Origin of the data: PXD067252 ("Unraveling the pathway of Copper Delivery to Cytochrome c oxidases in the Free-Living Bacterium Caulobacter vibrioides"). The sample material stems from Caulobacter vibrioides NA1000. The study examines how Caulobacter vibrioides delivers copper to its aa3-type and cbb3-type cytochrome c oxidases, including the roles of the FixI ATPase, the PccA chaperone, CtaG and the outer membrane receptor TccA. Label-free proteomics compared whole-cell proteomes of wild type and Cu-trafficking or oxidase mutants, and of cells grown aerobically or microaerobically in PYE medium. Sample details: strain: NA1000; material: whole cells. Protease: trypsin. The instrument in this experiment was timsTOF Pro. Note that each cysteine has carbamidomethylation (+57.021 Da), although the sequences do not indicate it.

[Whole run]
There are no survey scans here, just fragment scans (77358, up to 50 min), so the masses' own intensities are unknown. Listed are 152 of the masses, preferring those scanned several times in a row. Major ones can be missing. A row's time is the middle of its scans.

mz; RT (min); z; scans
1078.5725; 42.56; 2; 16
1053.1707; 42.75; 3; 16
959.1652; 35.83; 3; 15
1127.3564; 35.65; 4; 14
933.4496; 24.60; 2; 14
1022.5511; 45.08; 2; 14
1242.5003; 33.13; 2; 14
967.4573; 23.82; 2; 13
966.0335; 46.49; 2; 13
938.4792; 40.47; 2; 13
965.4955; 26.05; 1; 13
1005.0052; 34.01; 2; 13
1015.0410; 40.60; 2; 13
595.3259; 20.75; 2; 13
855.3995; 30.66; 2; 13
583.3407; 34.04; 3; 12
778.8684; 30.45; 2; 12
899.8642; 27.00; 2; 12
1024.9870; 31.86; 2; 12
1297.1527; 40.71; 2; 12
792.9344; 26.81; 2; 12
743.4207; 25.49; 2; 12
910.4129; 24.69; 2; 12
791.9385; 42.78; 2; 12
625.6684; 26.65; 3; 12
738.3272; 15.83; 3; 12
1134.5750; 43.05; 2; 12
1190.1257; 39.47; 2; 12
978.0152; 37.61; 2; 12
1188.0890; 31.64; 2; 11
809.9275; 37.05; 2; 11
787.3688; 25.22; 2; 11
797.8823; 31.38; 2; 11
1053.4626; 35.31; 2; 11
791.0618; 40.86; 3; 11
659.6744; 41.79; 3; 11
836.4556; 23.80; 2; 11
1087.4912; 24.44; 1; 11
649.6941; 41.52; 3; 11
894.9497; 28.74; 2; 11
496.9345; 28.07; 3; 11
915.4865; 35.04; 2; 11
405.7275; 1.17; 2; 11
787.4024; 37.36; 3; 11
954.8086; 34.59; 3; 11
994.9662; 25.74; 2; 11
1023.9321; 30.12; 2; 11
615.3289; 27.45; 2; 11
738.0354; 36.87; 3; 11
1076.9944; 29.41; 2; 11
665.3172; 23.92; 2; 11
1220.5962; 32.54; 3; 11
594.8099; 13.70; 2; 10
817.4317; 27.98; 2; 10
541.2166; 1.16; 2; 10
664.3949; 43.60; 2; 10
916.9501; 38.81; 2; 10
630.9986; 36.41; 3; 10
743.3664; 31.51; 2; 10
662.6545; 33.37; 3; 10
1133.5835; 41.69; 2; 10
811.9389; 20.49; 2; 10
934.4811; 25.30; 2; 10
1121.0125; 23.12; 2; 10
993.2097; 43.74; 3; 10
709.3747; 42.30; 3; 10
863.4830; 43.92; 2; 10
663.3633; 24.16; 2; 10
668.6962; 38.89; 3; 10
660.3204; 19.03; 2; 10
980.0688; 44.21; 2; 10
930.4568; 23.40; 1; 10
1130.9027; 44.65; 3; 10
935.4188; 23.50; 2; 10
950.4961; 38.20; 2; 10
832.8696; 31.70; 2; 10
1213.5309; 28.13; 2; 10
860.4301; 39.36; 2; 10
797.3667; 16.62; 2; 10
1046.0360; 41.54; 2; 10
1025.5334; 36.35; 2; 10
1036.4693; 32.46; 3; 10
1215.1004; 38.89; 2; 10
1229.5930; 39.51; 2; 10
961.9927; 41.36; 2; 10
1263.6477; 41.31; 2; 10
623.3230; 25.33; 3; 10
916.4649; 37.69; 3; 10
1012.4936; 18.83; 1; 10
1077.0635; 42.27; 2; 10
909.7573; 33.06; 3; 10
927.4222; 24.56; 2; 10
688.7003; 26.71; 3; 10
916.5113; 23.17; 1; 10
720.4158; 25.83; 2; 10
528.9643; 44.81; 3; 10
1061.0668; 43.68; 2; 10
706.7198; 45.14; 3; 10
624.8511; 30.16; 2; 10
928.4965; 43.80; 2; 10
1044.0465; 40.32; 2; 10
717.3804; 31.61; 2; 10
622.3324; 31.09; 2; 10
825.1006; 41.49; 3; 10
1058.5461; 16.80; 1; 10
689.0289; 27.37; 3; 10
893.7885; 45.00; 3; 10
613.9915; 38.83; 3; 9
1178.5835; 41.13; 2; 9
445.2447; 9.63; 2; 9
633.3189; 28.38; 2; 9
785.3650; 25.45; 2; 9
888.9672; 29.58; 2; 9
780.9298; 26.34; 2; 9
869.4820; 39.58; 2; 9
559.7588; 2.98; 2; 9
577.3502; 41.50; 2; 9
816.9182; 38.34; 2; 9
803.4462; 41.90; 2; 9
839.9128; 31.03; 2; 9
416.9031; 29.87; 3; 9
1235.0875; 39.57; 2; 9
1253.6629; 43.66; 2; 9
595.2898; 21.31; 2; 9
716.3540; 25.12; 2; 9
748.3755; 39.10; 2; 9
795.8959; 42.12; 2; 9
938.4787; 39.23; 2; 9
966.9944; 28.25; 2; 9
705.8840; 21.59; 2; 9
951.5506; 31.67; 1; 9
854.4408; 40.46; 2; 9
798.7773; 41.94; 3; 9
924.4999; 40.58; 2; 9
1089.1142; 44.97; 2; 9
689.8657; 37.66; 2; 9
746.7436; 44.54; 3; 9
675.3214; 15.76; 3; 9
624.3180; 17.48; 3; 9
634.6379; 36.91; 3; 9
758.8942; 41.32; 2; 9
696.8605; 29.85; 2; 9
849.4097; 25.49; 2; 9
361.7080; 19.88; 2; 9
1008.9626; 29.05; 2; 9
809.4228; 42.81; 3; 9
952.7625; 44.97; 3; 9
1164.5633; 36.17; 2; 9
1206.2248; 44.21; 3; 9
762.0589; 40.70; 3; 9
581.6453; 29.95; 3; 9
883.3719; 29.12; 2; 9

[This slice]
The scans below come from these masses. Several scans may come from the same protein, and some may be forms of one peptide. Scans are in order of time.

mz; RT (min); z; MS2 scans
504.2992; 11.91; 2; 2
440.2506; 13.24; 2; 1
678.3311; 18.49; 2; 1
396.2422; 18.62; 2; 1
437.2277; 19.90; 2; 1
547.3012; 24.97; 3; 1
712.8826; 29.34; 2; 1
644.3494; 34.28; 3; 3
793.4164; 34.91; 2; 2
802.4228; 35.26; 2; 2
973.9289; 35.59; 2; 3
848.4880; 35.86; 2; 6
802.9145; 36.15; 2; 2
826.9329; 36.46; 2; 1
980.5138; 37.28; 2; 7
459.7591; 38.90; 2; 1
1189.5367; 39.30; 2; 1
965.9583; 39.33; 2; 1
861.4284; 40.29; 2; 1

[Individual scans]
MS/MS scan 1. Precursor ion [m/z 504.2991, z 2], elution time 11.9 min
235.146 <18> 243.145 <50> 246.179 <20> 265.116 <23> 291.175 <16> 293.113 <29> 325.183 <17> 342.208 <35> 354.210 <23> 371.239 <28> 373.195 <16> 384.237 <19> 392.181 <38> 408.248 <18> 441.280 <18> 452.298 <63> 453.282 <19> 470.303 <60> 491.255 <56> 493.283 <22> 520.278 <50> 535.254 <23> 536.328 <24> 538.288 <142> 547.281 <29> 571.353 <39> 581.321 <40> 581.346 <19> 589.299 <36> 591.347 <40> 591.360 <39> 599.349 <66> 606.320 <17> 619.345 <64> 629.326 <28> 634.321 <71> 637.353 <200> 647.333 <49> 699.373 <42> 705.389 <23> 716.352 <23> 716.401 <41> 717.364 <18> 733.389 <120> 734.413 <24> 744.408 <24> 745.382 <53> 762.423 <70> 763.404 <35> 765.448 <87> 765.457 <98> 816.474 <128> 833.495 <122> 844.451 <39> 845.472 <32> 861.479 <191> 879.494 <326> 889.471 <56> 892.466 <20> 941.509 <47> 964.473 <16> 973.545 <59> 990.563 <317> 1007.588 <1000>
Identified fragments: b2+ at 243.15 | y2+ at 246.18 | b5-H2O++ at 291.18 | b3-NH3+ at 354.21 | b3+ at 371.24 | b6-NH3++ at 373.20 | internal VEY at 392.18 | b4-H2O+ at 452.30 | b4-NH3+ at 453.28 | b4+ at 470.30 | y4-H2O+ at 520.28 | y4+ at 538.29 | a5+ at 571.35 | b5+ at 599.35 | y5-H2O+ at 619.35 | y5+ at 637.35 | b6-H2O+ at 744.41 | b6-NH3+ at 745.38 | y6+ at 765.45 | b7-NH3+ at 844.45 | b7+ at 861.48 | y7+ at 879.49 | parent+ at 1007.59
ID: KNKVEYVK (firm)
From: Dihydrolipoyl dehydrogenase (CCNA_00346, A0A0H3C3C8)

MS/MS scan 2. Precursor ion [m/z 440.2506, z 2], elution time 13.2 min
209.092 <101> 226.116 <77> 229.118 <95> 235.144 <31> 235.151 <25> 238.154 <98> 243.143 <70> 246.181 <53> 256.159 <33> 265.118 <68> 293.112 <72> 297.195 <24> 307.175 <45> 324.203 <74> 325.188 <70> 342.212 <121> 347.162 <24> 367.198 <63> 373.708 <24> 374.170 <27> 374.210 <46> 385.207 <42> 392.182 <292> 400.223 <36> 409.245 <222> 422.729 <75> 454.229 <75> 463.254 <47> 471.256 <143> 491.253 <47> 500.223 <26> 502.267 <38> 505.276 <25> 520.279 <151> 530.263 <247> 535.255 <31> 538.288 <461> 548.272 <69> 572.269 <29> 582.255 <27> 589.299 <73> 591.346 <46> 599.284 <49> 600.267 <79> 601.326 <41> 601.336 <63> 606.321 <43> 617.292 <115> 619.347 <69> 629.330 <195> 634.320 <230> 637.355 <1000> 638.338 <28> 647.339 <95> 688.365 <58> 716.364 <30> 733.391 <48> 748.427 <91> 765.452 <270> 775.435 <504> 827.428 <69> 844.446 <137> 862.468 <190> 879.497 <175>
Relative to scan 1, this peptide measures about 128.10 Da lighter. Shared peaks include scan 1's y2+, y4+, y5+ and y6+. Moved by the same mass: that scan's b3+ to 243.14 (b2+ here), b4+ to 342.21 (b3+ here), b5+ to 471.26 (b4+ here), b7+ to 733.39 (b6+ here).
Identified fragments: b2-NH3+ at 226.12 | internal VE at 229.12 | b2+ at 243.14 | y2+ at 246.18 | internal EY-CO at 265.12 | internal EY at 293.11 | b3-H2O+ at 324.20 | b3-NH3+ at 325.19 | b3+ at 342.21 | b6++ at 367.20 | internal VEY-H2O at 374.17 | internal VEY at 392.18 | y3+ at 409.25 | b4-NH3+ at 454.23 | b4+ at 471.26 | internal VEYV at 491.25 | y4-H2O+ at 520.28 | y4+ at 538.29 | a5+ at 606.32 | b5-NH3+ at 617.29 | y5-H2O+ at 619.35 | b5+ at 634.32 | y5+ at 637.36 | b6-NH3+ at 716.36 | b6+ at 733.39 | y6-NH3+ at 748.43 | y6+ at 765.45 | parent+ at 879.50
ID: NKVEYVK (firm)
From: Dihydrolipoyl dehydrogenase (CCNA_00346, A0A0H3C3C8)

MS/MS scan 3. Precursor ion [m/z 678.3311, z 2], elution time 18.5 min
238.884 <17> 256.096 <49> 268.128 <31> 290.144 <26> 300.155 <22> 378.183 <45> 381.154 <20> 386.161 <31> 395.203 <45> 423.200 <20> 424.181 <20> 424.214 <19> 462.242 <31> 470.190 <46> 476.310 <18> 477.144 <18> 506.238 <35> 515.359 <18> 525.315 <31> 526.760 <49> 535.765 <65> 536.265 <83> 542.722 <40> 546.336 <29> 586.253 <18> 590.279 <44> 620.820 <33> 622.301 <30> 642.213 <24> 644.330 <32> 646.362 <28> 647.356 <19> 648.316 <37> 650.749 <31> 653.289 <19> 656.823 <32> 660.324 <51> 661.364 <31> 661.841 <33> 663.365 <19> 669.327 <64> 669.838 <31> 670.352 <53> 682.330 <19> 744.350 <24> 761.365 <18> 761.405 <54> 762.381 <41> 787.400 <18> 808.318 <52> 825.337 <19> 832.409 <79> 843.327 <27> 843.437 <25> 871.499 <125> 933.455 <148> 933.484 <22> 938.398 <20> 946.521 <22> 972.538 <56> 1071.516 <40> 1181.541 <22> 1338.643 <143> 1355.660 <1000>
Identified fragments: b3-H2O+ at 268.13 | y2+ at 290.14 | a4+ at 395.20 | b4+ at 423.20 | b5-H2O+ at 506.24 | y9-H2O++ at 526.76 | y9++ at 535.77 | y9++ iso1 at 536.27 | y11++ at 620.82 | y5+ at 646.36 | parent-H2O++ at 669.33 | y6-NH3+ at 744.35 | y6+ at 761.37 | b8+ at 825.34 | y7+ at 832.41 | y8+ at 933.46 | b11+ at 1181.54 | parent+ at 1355.66
ID: DGLHTADDLKDR (firm)
From: Endonuclease (CCNA_00579, A0A0H3C426)

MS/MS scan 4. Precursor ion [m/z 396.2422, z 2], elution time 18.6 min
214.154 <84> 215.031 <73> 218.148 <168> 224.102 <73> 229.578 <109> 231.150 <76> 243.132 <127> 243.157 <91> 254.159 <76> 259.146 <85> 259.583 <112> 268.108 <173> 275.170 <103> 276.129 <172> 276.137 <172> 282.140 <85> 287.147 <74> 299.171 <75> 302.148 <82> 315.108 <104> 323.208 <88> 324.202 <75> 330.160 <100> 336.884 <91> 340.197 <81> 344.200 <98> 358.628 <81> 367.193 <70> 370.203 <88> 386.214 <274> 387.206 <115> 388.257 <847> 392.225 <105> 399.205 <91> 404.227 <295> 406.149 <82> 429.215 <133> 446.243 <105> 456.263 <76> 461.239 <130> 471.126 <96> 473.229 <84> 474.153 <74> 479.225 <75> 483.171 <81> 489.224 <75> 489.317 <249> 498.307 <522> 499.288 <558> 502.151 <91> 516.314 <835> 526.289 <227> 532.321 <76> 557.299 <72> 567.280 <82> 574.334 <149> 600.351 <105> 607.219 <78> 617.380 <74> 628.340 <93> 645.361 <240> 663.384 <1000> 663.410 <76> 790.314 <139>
Identified fragments: y2+ at 218.15 | b2-NH3+ at 259.15 | y3+ at 275.17 | internal QLG at 299.17 | b3-H2O+ at 386.21 | b3-NH3+ at 387.21 | y4+ at 388.26 | b3+ at 404.23 | y5-NH3+ at 499.29 | y5+ at 516.31 | b5-NH3+ at 557.30 | b5+ at 574.33 | a6+ at 617.38 | b6-NH3+ at 628.34 | b6+ at 645.36 | y6+ at 663.38
ID: KFQLGAK (firm)
From: Dihydrolipoyl dehydrogenase (CCNA_00346, A0A0H3C3C8)

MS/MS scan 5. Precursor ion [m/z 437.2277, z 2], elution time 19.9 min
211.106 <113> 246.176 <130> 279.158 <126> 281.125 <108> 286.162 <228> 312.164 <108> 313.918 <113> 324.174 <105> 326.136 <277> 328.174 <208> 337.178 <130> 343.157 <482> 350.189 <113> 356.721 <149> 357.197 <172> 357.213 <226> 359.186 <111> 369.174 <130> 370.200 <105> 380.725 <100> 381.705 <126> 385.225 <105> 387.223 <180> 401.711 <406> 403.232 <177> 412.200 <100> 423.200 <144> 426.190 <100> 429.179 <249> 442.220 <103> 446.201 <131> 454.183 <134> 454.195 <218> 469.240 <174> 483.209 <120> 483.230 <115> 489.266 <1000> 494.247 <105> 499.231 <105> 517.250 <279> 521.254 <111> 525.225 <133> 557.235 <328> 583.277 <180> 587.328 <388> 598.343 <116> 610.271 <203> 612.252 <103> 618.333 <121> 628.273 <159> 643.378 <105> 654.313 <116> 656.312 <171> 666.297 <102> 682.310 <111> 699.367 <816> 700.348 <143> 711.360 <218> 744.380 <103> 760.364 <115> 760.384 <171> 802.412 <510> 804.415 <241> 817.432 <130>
Identified fragments: no ion series assigned
ID: unidentified

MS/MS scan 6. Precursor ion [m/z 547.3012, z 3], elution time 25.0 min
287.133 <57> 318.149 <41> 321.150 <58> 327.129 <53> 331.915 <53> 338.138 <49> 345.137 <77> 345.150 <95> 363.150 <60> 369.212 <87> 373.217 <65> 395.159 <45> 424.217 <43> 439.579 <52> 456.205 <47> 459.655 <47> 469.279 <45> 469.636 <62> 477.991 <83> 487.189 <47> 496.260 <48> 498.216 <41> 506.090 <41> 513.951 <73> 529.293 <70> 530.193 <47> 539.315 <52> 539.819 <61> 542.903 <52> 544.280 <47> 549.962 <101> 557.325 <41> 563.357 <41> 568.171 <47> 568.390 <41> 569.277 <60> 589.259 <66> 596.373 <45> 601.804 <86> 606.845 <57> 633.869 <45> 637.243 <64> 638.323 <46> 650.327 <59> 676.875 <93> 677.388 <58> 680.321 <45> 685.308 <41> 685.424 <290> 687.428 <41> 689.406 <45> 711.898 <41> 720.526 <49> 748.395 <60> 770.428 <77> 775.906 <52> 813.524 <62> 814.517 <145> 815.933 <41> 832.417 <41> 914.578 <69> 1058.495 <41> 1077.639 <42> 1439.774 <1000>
Identified fragments: internal SSST at 363.15 | internal PSLA at 369.21 | y10++ at 539.32 | y10++ iso1 at 539.82 | y13++ at 676.88 | y7+ at 685.42 | y8+ at 813.52 | y9+ at 914.58 | y10+ at 1077.64 | y14+ at 1439.77
ID: TVSSSTYTKPSLAVAK (good)
From: Uncharacterized protein (CCNA_01025, A0A0H3C5A8)

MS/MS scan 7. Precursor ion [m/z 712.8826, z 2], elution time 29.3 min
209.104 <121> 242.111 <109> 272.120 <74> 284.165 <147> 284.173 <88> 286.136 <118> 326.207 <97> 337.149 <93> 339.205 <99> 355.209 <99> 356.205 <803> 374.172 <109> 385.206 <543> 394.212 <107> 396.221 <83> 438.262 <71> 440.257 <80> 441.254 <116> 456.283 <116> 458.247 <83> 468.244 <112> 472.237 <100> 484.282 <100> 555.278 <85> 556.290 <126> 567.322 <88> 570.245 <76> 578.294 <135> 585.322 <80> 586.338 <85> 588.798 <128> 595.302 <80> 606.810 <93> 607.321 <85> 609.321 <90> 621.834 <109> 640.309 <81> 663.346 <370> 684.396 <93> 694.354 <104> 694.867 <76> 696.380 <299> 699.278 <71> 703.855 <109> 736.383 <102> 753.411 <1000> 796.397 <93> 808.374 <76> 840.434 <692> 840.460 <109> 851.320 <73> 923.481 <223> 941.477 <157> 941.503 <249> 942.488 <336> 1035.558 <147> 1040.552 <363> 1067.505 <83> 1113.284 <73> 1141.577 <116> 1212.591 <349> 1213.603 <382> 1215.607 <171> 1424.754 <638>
Identified fragments: internal AH at 209.10 | internal SGP at 242.11 | y2+ at 284.17 | y3+ at 355.21 | b4+ at 385.21 | a5+ at 456.28 | b5+ at 484.28 | b6-H2O+ at 567.32 | y11++ at 578.29 | b6+ at 585.32 | y12++ at 606.81 | y13++ at 663.35 | y6+ at 696.38 | y7-NH3+ at 736.38 | y7+ at 753.41 | y8+ at 840.43 | y9-H2O+ at 923.48 | y9+ at 941.48 | y10+ at 1040.55 | b12+ at 1141.58 | y12+ at 1212.59 | y12+ iso1 at 1213.60 | parent+ at 1424.75
ID: VIGDVTSGPMLAHK (firm)
From: Dihydrolipoyl dehydrogenase (CCNA_00346, A0A0H3C3C8)

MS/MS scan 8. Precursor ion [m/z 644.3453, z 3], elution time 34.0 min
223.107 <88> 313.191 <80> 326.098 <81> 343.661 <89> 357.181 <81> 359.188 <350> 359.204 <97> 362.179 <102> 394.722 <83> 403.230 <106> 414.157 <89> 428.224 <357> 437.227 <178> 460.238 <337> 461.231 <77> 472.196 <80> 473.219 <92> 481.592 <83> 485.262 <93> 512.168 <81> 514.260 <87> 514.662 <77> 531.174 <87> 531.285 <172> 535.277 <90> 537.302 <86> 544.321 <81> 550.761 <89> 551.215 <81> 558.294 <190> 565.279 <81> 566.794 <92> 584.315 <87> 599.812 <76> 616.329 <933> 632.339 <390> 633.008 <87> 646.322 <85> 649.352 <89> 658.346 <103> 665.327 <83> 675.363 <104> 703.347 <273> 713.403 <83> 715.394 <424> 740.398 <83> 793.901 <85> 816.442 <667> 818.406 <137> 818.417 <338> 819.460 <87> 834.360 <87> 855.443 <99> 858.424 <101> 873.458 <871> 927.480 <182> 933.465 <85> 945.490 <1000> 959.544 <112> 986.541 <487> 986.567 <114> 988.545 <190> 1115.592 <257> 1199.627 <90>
Identified fragments: b6-NH3++ at 343.66 | y3+ at 359.19 | b8-H2O++ at 428.22 | b8++ at 437.23 | y4+ at 460.24 | b9-NH3++ at 485.26 | b10++ at 558.29 | b11-H2O++ at 599.81 | y6+ at 616.33 | b5+ at 646.32 | b12-H2O++ at 649.35 | b12++ at 658.35 | b6+ at 703.35 | y7+ at 715.39 | b7+ at 816.44 | b8-H2O+ at 855.44 | b8+ at 873.46 | y9-H2O+ at 927.48 | y9+ at 945.49 | b9+ at 986.54 | b10+ at 1115.59 | b11-NH3+ at 1199.63
ID: RPYTQGLGLETVGVTPDK (firm)
From: Dihydrolipoyl dehydrogenase (CCNA_00346, A0A0H3C3C8)

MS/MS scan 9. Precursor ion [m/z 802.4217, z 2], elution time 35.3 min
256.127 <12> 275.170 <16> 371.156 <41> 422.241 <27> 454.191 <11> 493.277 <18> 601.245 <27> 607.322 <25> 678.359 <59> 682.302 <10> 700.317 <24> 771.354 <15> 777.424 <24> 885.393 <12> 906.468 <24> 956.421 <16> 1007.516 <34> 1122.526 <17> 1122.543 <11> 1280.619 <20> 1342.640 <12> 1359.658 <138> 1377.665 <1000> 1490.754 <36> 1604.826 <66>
Identified fragments: y2+ at 275.17 | internal PGTD at 371.16 | y3+ at 422.24 | y4+ at 493.28 | internal PGTDTE at 601.25 | y5+ at 607.32 | y6+ at 678.36 | y7+ at 777.42 | y8+ at 906.47 | y9+ at 1007.52 | y10+ at 1122.54 | y12+ at 1280.62 | y13-H2O+ at 1359.66 | y13+ at 1377.67 | y14+ at 1490.75
ID: ILPGTDTEVANAFQK (firm)
From: Dihydrolipoyl dehydrogenase (CCNA_00346, A0A0H3C3C8)

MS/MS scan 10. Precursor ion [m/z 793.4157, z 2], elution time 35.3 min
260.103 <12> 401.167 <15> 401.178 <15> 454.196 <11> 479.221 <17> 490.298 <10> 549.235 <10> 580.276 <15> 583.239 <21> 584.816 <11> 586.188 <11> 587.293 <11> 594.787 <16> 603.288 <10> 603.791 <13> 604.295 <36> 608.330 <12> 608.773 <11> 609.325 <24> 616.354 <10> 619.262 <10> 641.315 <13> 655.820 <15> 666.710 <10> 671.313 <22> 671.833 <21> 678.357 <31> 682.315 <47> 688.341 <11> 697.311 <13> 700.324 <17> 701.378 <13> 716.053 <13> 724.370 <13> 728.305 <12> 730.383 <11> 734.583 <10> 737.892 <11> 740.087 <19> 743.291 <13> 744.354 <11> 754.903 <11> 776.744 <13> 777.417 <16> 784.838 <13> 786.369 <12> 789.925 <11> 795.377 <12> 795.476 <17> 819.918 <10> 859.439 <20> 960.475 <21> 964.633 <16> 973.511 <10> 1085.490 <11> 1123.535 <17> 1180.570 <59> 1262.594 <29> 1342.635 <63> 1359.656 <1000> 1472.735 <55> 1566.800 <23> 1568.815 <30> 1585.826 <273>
Identified fragments: y11-NH3++ at 594.79 | y11++ at 603.29 | y11++ iso1 at 603.79 | y13-H2O++ at 671.31 | y6+ at 678.36 | y7+ at 777.42 | y12+ at 1262.59 | y13-NH3+ at 1342.64 | y13+ at 1359.66 | y14+ at 1472.74 | parent+ at 1585.83
ID: ILPGT[-18.0106]DTEVANAFQK (speculative); else ILPGTDT[-18.0106]EVANAFQK (speculative); else ILPGTD[-18.0106]TEVANAFQK (speculative); else ILPGTDTE[-18.0106]VANAFQK (speculative)
Same sequence; the site is what is uncertain.
From: Dihydrolipoyl dehydrogenase (CCNA_00346, A0A0H3C3C8), if the peptide is right

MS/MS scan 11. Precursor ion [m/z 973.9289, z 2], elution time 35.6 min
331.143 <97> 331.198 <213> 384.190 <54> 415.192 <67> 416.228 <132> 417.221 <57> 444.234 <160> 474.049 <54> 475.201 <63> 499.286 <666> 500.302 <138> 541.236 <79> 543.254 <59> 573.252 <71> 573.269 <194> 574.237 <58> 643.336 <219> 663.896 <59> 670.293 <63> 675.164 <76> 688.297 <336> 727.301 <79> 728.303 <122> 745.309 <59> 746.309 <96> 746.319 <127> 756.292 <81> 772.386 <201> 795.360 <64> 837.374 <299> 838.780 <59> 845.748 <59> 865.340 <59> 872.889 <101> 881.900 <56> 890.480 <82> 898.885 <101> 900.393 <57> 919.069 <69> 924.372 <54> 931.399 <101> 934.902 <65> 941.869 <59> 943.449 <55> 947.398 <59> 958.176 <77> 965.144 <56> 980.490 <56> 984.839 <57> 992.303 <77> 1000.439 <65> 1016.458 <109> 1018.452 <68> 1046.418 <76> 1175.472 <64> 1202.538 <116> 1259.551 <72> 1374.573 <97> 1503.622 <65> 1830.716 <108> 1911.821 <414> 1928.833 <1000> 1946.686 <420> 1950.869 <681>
Identified fragments: b3+ at 331.14 | y3+ at 331.20 | y5+ at 499.29 | b5+ at 573.27 | y7+ at 643.34 | b6-H2O+ at 670.29 | b6+ at 688.30 | b7-H2O+ at 727.30 | b7+ at 745.31 | y8+ at 772.39 | y16++ at 837.37 | b8+ at 931.40 | y10+ at 1016.46 | b9+ at 1046.42 | b10+ at 1175.47 | y11+ at 1202.54 | y12+ at 1259.55 | y13+ at 1374.57 | y14+ at 1503.62
ID: WSGLEDGWDEEGSPAPSK (firm)
From: Uncharacterized protein (CCNA_01025, A0A0H3C5A8)

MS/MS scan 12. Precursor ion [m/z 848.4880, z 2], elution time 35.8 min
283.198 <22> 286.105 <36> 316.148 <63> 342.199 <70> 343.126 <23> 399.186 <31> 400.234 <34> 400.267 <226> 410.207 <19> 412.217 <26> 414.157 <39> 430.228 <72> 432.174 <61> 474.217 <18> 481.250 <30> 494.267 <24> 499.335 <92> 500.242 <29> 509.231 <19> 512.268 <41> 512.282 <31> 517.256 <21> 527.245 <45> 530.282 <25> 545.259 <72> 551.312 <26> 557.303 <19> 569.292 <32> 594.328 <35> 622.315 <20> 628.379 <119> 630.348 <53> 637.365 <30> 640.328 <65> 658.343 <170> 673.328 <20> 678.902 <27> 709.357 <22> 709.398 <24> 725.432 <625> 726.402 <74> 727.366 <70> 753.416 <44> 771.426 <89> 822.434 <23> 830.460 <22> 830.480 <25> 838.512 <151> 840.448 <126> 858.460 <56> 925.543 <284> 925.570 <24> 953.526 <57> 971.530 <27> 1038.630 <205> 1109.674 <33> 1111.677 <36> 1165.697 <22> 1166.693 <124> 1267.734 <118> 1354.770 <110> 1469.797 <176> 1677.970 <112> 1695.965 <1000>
Identified fragments: internal IDS at 316.15 | b3+ at 342.20 | y3+ at 400.27 | y4+ at 499.34 | b5-H2O+ at 512.27 | b5+ at 530.28 | b6-H2O+ at 569.29 | y5+ at 628.38 | a7+ at 630.35 | b7-H2O+ at 640.33 | b7+ at 658.34 | y6+ at 725.43 | y14-H2O++ at 726.40 | b8-H2O+ at 753.42 | b8+ at 771.43 | a9+ at 830.46 | y7+ at 838.51 | b9-H2O+ at 840.45 | b9+ at 858.46 | y8+ at 925.54 | b10-H2O+ at 953.53 | b10+ at 971.53 | y9+ at 1038.63 | y10+ at 1109.67 | y11+ at 1166.69 | y12+ at 1267.73 | y13+ at 1354.77 | y14+ at 1469.80 | parent+ at 1695.97
ID: IIDSTGALSLPEVPKR (firm)
From: Dihydrolipoyl dehydrogenase (CCNA_00346, A0A0H3C3C8)

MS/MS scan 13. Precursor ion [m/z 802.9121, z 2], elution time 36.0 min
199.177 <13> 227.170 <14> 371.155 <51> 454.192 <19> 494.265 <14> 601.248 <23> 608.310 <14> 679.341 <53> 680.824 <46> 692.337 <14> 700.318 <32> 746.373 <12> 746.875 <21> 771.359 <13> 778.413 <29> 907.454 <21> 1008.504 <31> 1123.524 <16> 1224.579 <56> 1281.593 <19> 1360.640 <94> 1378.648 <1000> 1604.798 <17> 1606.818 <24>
Relative to scan 9, the neutral mass is about 0.98 Da heavier. Moved by the same mass: that scan's y4+ to 494.27, y5+ to 608.31, y6+ to 679.34, y7+ to 778.41, y8+ to 907.45.
Identified fragments: a2+ at 199.18 | internal PGTD at 371.16 | y4+ at 494.27 | internal PGTDTE at 601.25 | y5+ at 608.31 | y6+ at 679.34 | y13-H2O++ at 680.82 | y14++ at 746.37 | y14++ iso1 at 746.88 | y7+ at 778.41 | y8+ at 907.45 | y9+ at 1008.50 | y10+ at 1123.52 | y11+ at 1224.58 | y12+ at 1281.59 | y13-H2O+ at 1360.64 | y13+ at 1378.65
ID: ILPGTDTEVANAFQ[+0.9840]K (good); else ILPGTDTEVAN[+0.9840]AFQK (speculative)
Same sequence; the site is what is uncertain.
From: Dihydrolipoyl dehydrogenase (CCNA_00346, A0A0H3C3C8)

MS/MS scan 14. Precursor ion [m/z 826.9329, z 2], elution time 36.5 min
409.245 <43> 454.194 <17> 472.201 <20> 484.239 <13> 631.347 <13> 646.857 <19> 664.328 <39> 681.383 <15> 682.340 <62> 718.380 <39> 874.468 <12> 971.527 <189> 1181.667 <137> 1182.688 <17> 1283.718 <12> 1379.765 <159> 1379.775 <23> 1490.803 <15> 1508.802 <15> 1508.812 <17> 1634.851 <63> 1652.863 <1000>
Identified fragments: internal PTPL at 409.25 | b5-H2O+ at 454.19 | b5+ at 472.20 | y5+ at 631.35 | b7-H2O+ at 664.33 | y13-H2O++ at 681.38 | b7+ at 682.34 | y6+ at 718.38 | y8+ at 874.47 | y9+ at 971.53 | y11+ at 1181.67 | y13+ at 1379.77 | y14-H2O+ at 1490.80 | y14+ at 1508.80 | parent+ at 1652.86
ID: GSEPTPLPGVSVDNKR (good)
From: Dihydrolipoyl dehydrogenase (CCNA_00346, A0A0H3C3C8)

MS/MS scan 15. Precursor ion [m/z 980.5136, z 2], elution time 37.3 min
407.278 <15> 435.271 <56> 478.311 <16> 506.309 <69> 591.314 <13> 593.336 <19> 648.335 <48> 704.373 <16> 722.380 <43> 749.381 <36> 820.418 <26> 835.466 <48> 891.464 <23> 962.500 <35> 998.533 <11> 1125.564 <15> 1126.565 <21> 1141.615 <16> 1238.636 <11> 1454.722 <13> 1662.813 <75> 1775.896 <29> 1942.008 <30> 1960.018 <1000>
Identified fragments: a4+ at 407.28 | b4+ at 435.27 | a5+ at 478.31 | b5+ at 506.31 | y5+ at 591.31 | b6+ at 593.34 | y6+ at 648.34 | b7-H2O+ at 704.37 | b7+ at 722.38 | y7+ at 749.38 | y8+ at 820.42 | b8+ at 835.47 | y9+ at 891.46 | y10+ at 962.50 | b9+ at 998.53 | y11+ at 1125.56 | y11+ iso1 at 1126.57 | y12+ at 1238.64 | y14+ at 1454.72 | y16+ at 1662.81 | y17+ at 1775.90 | parent+ at 1960.02
ID: ALLHASELYAAATGPEFAK (firm)
From: Dihydrolipoyl dehydrogenase (CCNA_00346, A0A0H3C3C8)

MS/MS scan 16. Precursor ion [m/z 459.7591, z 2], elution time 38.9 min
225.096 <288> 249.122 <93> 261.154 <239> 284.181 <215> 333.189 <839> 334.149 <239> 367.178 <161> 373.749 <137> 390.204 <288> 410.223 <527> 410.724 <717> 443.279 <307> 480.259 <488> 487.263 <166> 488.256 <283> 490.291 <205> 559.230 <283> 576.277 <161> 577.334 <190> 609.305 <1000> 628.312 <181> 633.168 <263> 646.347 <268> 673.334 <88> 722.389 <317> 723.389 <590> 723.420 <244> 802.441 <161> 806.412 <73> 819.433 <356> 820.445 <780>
Identified fragments: y2+ at 333.19 | internal LEF at 390.20 | y6++ at 410.22 | y3+ at 480.26 | internal LEFW at 576.28 | y4+ at 609.31 | internal PLEFW at 673.33 | y5+ at 722.39 | y6+ at 819.43
ID: VPLEFWK (firm)
From: Endonuclease (CCNA_00579, A0A0H3C426)

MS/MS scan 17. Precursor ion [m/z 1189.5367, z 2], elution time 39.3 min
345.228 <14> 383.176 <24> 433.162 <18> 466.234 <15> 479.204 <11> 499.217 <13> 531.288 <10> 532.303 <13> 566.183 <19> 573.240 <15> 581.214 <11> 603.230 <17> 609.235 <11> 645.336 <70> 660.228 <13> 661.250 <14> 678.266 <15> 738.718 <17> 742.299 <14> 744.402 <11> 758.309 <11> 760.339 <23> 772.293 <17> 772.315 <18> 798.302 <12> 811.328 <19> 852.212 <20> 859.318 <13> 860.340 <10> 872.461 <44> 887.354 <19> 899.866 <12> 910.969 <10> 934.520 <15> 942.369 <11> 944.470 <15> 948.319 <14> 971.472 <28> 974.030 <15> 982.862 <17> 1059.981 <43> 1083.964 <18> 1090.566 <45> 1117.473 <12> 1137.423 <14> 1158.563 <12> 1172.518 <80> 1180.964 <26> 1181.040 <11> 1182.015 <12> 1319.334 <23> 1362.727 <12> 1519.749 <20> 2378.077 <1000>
Identified fragments: y4+ at 531.29 | b5+ at 609.24 | y5+ at 645.34 | y6+ at 744.40 | b6+ at 772.29 | b7+ at 859.32 | y7+ at 872.46 | b8-H2O+ at 942.37 | y19++ at 1059.98 | y9+ at 1090.57 | parent-NH3++ at 1181.04 | y14+ at 1519.75 | parent+ at 2378.08
ID: MQFDSYSTGGDVFAQVNEQVR (good)
From: Uncharacterized protein (CCNA_01025, A0A0H3C5A8)

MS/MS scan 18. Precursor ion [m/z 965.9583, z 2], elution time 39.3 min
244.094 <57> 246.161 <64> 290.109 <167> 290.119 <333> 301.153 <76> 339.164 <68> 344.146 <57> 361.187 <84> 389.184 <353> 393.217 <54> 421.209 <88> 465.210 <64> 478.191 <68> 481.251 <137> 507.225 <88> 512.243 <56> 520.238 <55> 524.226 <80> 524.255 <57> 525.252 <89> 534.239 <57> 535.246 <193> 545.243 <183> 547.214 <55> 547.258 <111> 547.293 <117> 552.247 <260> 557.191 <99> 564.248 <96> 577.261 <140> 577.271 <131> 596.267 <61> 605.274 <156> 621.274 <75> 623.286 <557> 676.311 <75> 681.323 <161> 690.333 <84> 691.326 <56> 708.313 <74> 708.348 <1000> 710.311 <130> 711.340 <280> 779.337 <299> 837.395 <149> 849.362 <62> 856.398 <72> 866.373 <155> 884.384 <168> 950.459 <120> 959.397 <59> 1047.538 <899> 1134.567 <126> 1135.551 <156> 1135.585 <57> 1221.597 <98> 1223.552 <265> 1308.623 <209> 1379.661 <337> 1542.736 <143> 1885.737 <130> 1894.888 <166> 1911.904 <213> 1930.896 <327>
Identified fragments: y2+ at 246.16 | b3+ at 290.12 | a4+ at 361.19 | b4+ at 389.18 | y3+ at 393.22 | internal VYAS at 421.21 | a5+ at 524.26 | b5-H2O+ at 534.24 | b5+ at 552.25 | b6-H2O+ at 605.27 | b6+ at 623.29 | y13-H2O++ at 681.32 | y13++ at 690.33 | y6-NH3+ at 691.33 | y6+ at 708.35 | b7+ at 710.31 | b8-H2O+ at 779.34 | y7+ at 837.40 | b9-H2O+ at 866.37 | b9+ at 884.38 | y8+ at 950.46 | y9+ at 1047.54 | y10+ at 1134.57 | y11+ at 1221.60 | b12+ at 1223.55 | y12+ at 1308.62 | y13+ at 1379.66 | y14+ at 1542.74 | parent+ at 1930.90
ID: SAMVYASSSPIEPMSFAR (firm)
From: Uncharacterized protein (CCNA_01025, A0A0H3C5A8)

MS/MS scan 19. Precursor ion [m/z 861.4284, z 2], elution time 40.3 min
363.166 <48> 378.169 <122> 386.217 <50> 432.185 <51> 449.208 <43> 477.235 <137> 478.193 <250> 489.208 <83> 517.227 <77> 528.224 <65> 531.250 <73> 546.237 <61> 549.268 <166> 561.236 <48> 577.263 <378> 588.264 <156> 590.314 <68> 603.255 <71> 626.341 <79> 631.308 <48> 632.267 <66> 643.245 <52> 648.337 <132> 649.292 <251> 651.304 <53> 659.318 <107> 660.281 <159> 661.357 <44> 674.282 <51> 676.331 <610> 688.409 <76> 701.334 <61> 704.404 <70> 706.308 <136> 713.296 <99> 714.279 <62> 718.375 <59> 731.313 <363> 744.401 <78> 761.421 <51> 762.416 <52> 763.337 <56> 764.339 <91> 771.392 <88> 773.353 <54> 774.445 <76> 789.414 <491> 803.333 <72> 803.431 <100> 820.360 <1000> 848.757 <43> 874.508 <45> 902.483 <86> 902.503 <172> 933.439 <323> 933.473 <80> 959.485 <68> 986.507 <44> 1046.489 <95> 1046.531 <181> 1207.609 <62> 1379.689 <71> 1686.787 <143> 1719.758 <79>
Identified fragments: b3+ at 363.17 | internal YDV at 378.17 | internal YDVV at 477.24 | b4+ at 478.19 | internal PGGYN at 489.21 | a5+ at 549.27 | b5+ at 577.26 | y7-NH3+ at 632.27 | a6+ at 648.34 | y7+ at 649.29 | b6+ at 676.33 | y8+ at 706.31 | a7+ at 761.42 | y9+ at 763.34 | b7-H2O+ at 771.39 | b7+ at 789.41 | y10-NH3+ at 803.33 | y10+ at 820.36 | a8+ at 874.51 | b8+ at 902.50 | y11+ at 933.44 | y12+ at 1046.53
ID: AQYDVVIIGGGPGGYNAA (firm)
From: Dihydrolipoyl dehydrogenase (CCNA_00346, A0A0H3C3C8)

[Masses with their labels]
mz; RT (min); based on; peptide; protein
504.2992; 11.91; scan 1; KNKVEYVK; Dihydrolipoyl dehydrogenase (A0A0H3C3C8)
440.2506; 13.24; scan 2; NKVEYVK; Dihydrolipoyl dehydrogenase (A0A0H3C3C8)
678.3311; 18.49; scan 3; DGLHTADDLKDR; Endonuclease (A0A0H3C426)
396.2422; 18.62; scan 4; KFQLGAK; Dihydrolipoyl dehydrogenase (A0A0H3C3C8)
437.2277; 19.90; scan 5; unassigned; -
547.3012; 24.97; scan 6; TVSSSTYTKPSLAVAK; Uncharacterized protein (A0A0H3C5A8)
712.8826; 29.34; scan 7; VIGDVTSGPMLAHK; Dihydrolipoyl dehydrogenase (A0A0H3C3C8)
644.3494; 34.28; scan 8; RPYTQGLGLETVGVTPDK; Dihydrolipoyl dehydrogenase (A0A0H3C3C8)
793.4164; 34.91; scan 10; ILPGT[-18.0106]DTEVANAFQK (only a guess); Dihydrolipoyl dehydrogenase (A0A0H3C3C8), if the peptide is right
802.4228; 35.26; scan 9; ILPGTDTEVANAFQK; Dihydrolipoyl dehydrogenase (A0A0H3C3C8)
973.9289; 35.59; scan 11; WSGLEDGWDEEGSPAPSK; Uncharacterized protein (A0A0H3C5A8)
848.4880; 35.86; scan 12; IIDSTGALSLPEVPKR; Dihydrolipoyl dehydrogenase (A0A0H3C3C8)
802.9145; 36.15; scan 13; ILPGTDTEVANAFQ[+0.9840]K (site uncertain); Dihydrolipoyl dehydrogenase (A0A0H3C3C8)
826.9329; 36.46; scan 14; GSEPTPLPGVSVDNKR; Dihydrolipoyl dehydrogenase (A0A0H3C3C8)
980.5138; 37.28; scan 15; ALLHASELYAAATGPEFAK; Dihydrolipoyl dehydrogenase (A0A0H3C3C8)
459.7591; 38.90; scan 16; VPLEFWK; Endonuclease (A0A0H3C426)
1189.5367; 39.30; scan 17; MQFDSYSTGGDVFAQVNEQVR; Uncharacterized protein (A0A0H3C5A8)
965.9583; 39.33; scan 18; SAMVYASSSPIEPMSFAR; Uncharacterized protein (A0A0H3C5A8)
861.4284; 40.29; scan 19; AQYDVVIIGGGPGGYNAA; Dihydrolipoyl dehydrogenase (A0A0H3C3C8)

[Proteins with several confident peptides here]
- Scans 1, 2, 4, 7, 8, 9, 12, 13, 14, 15 and 19: 10 peptides of Dihydrolipoyl dehydrogenase (CCNA_00346, A0A0H3C3C8). These scans cover residues 2-19, 52-70, 105-112, 145-176, 209-223, 231-237, 275-292 and 310-323 of its 466 residues. Scan 10 may belong here too.
- Scans 3 and 16: 2 peptides of Endonuclease (CCNA_00579, A0A0H3C426). These scans cover residues 291-302 and 489-495 of its 599 residues.
- Scans 6, 11, 17 and 18: 4 peptides of Uncharacterized protein (CCNA_01025, A0A0H3C5A8). These scans cover residues 2-22, 24-41, 74-89 and 102-119 of its 207 residues.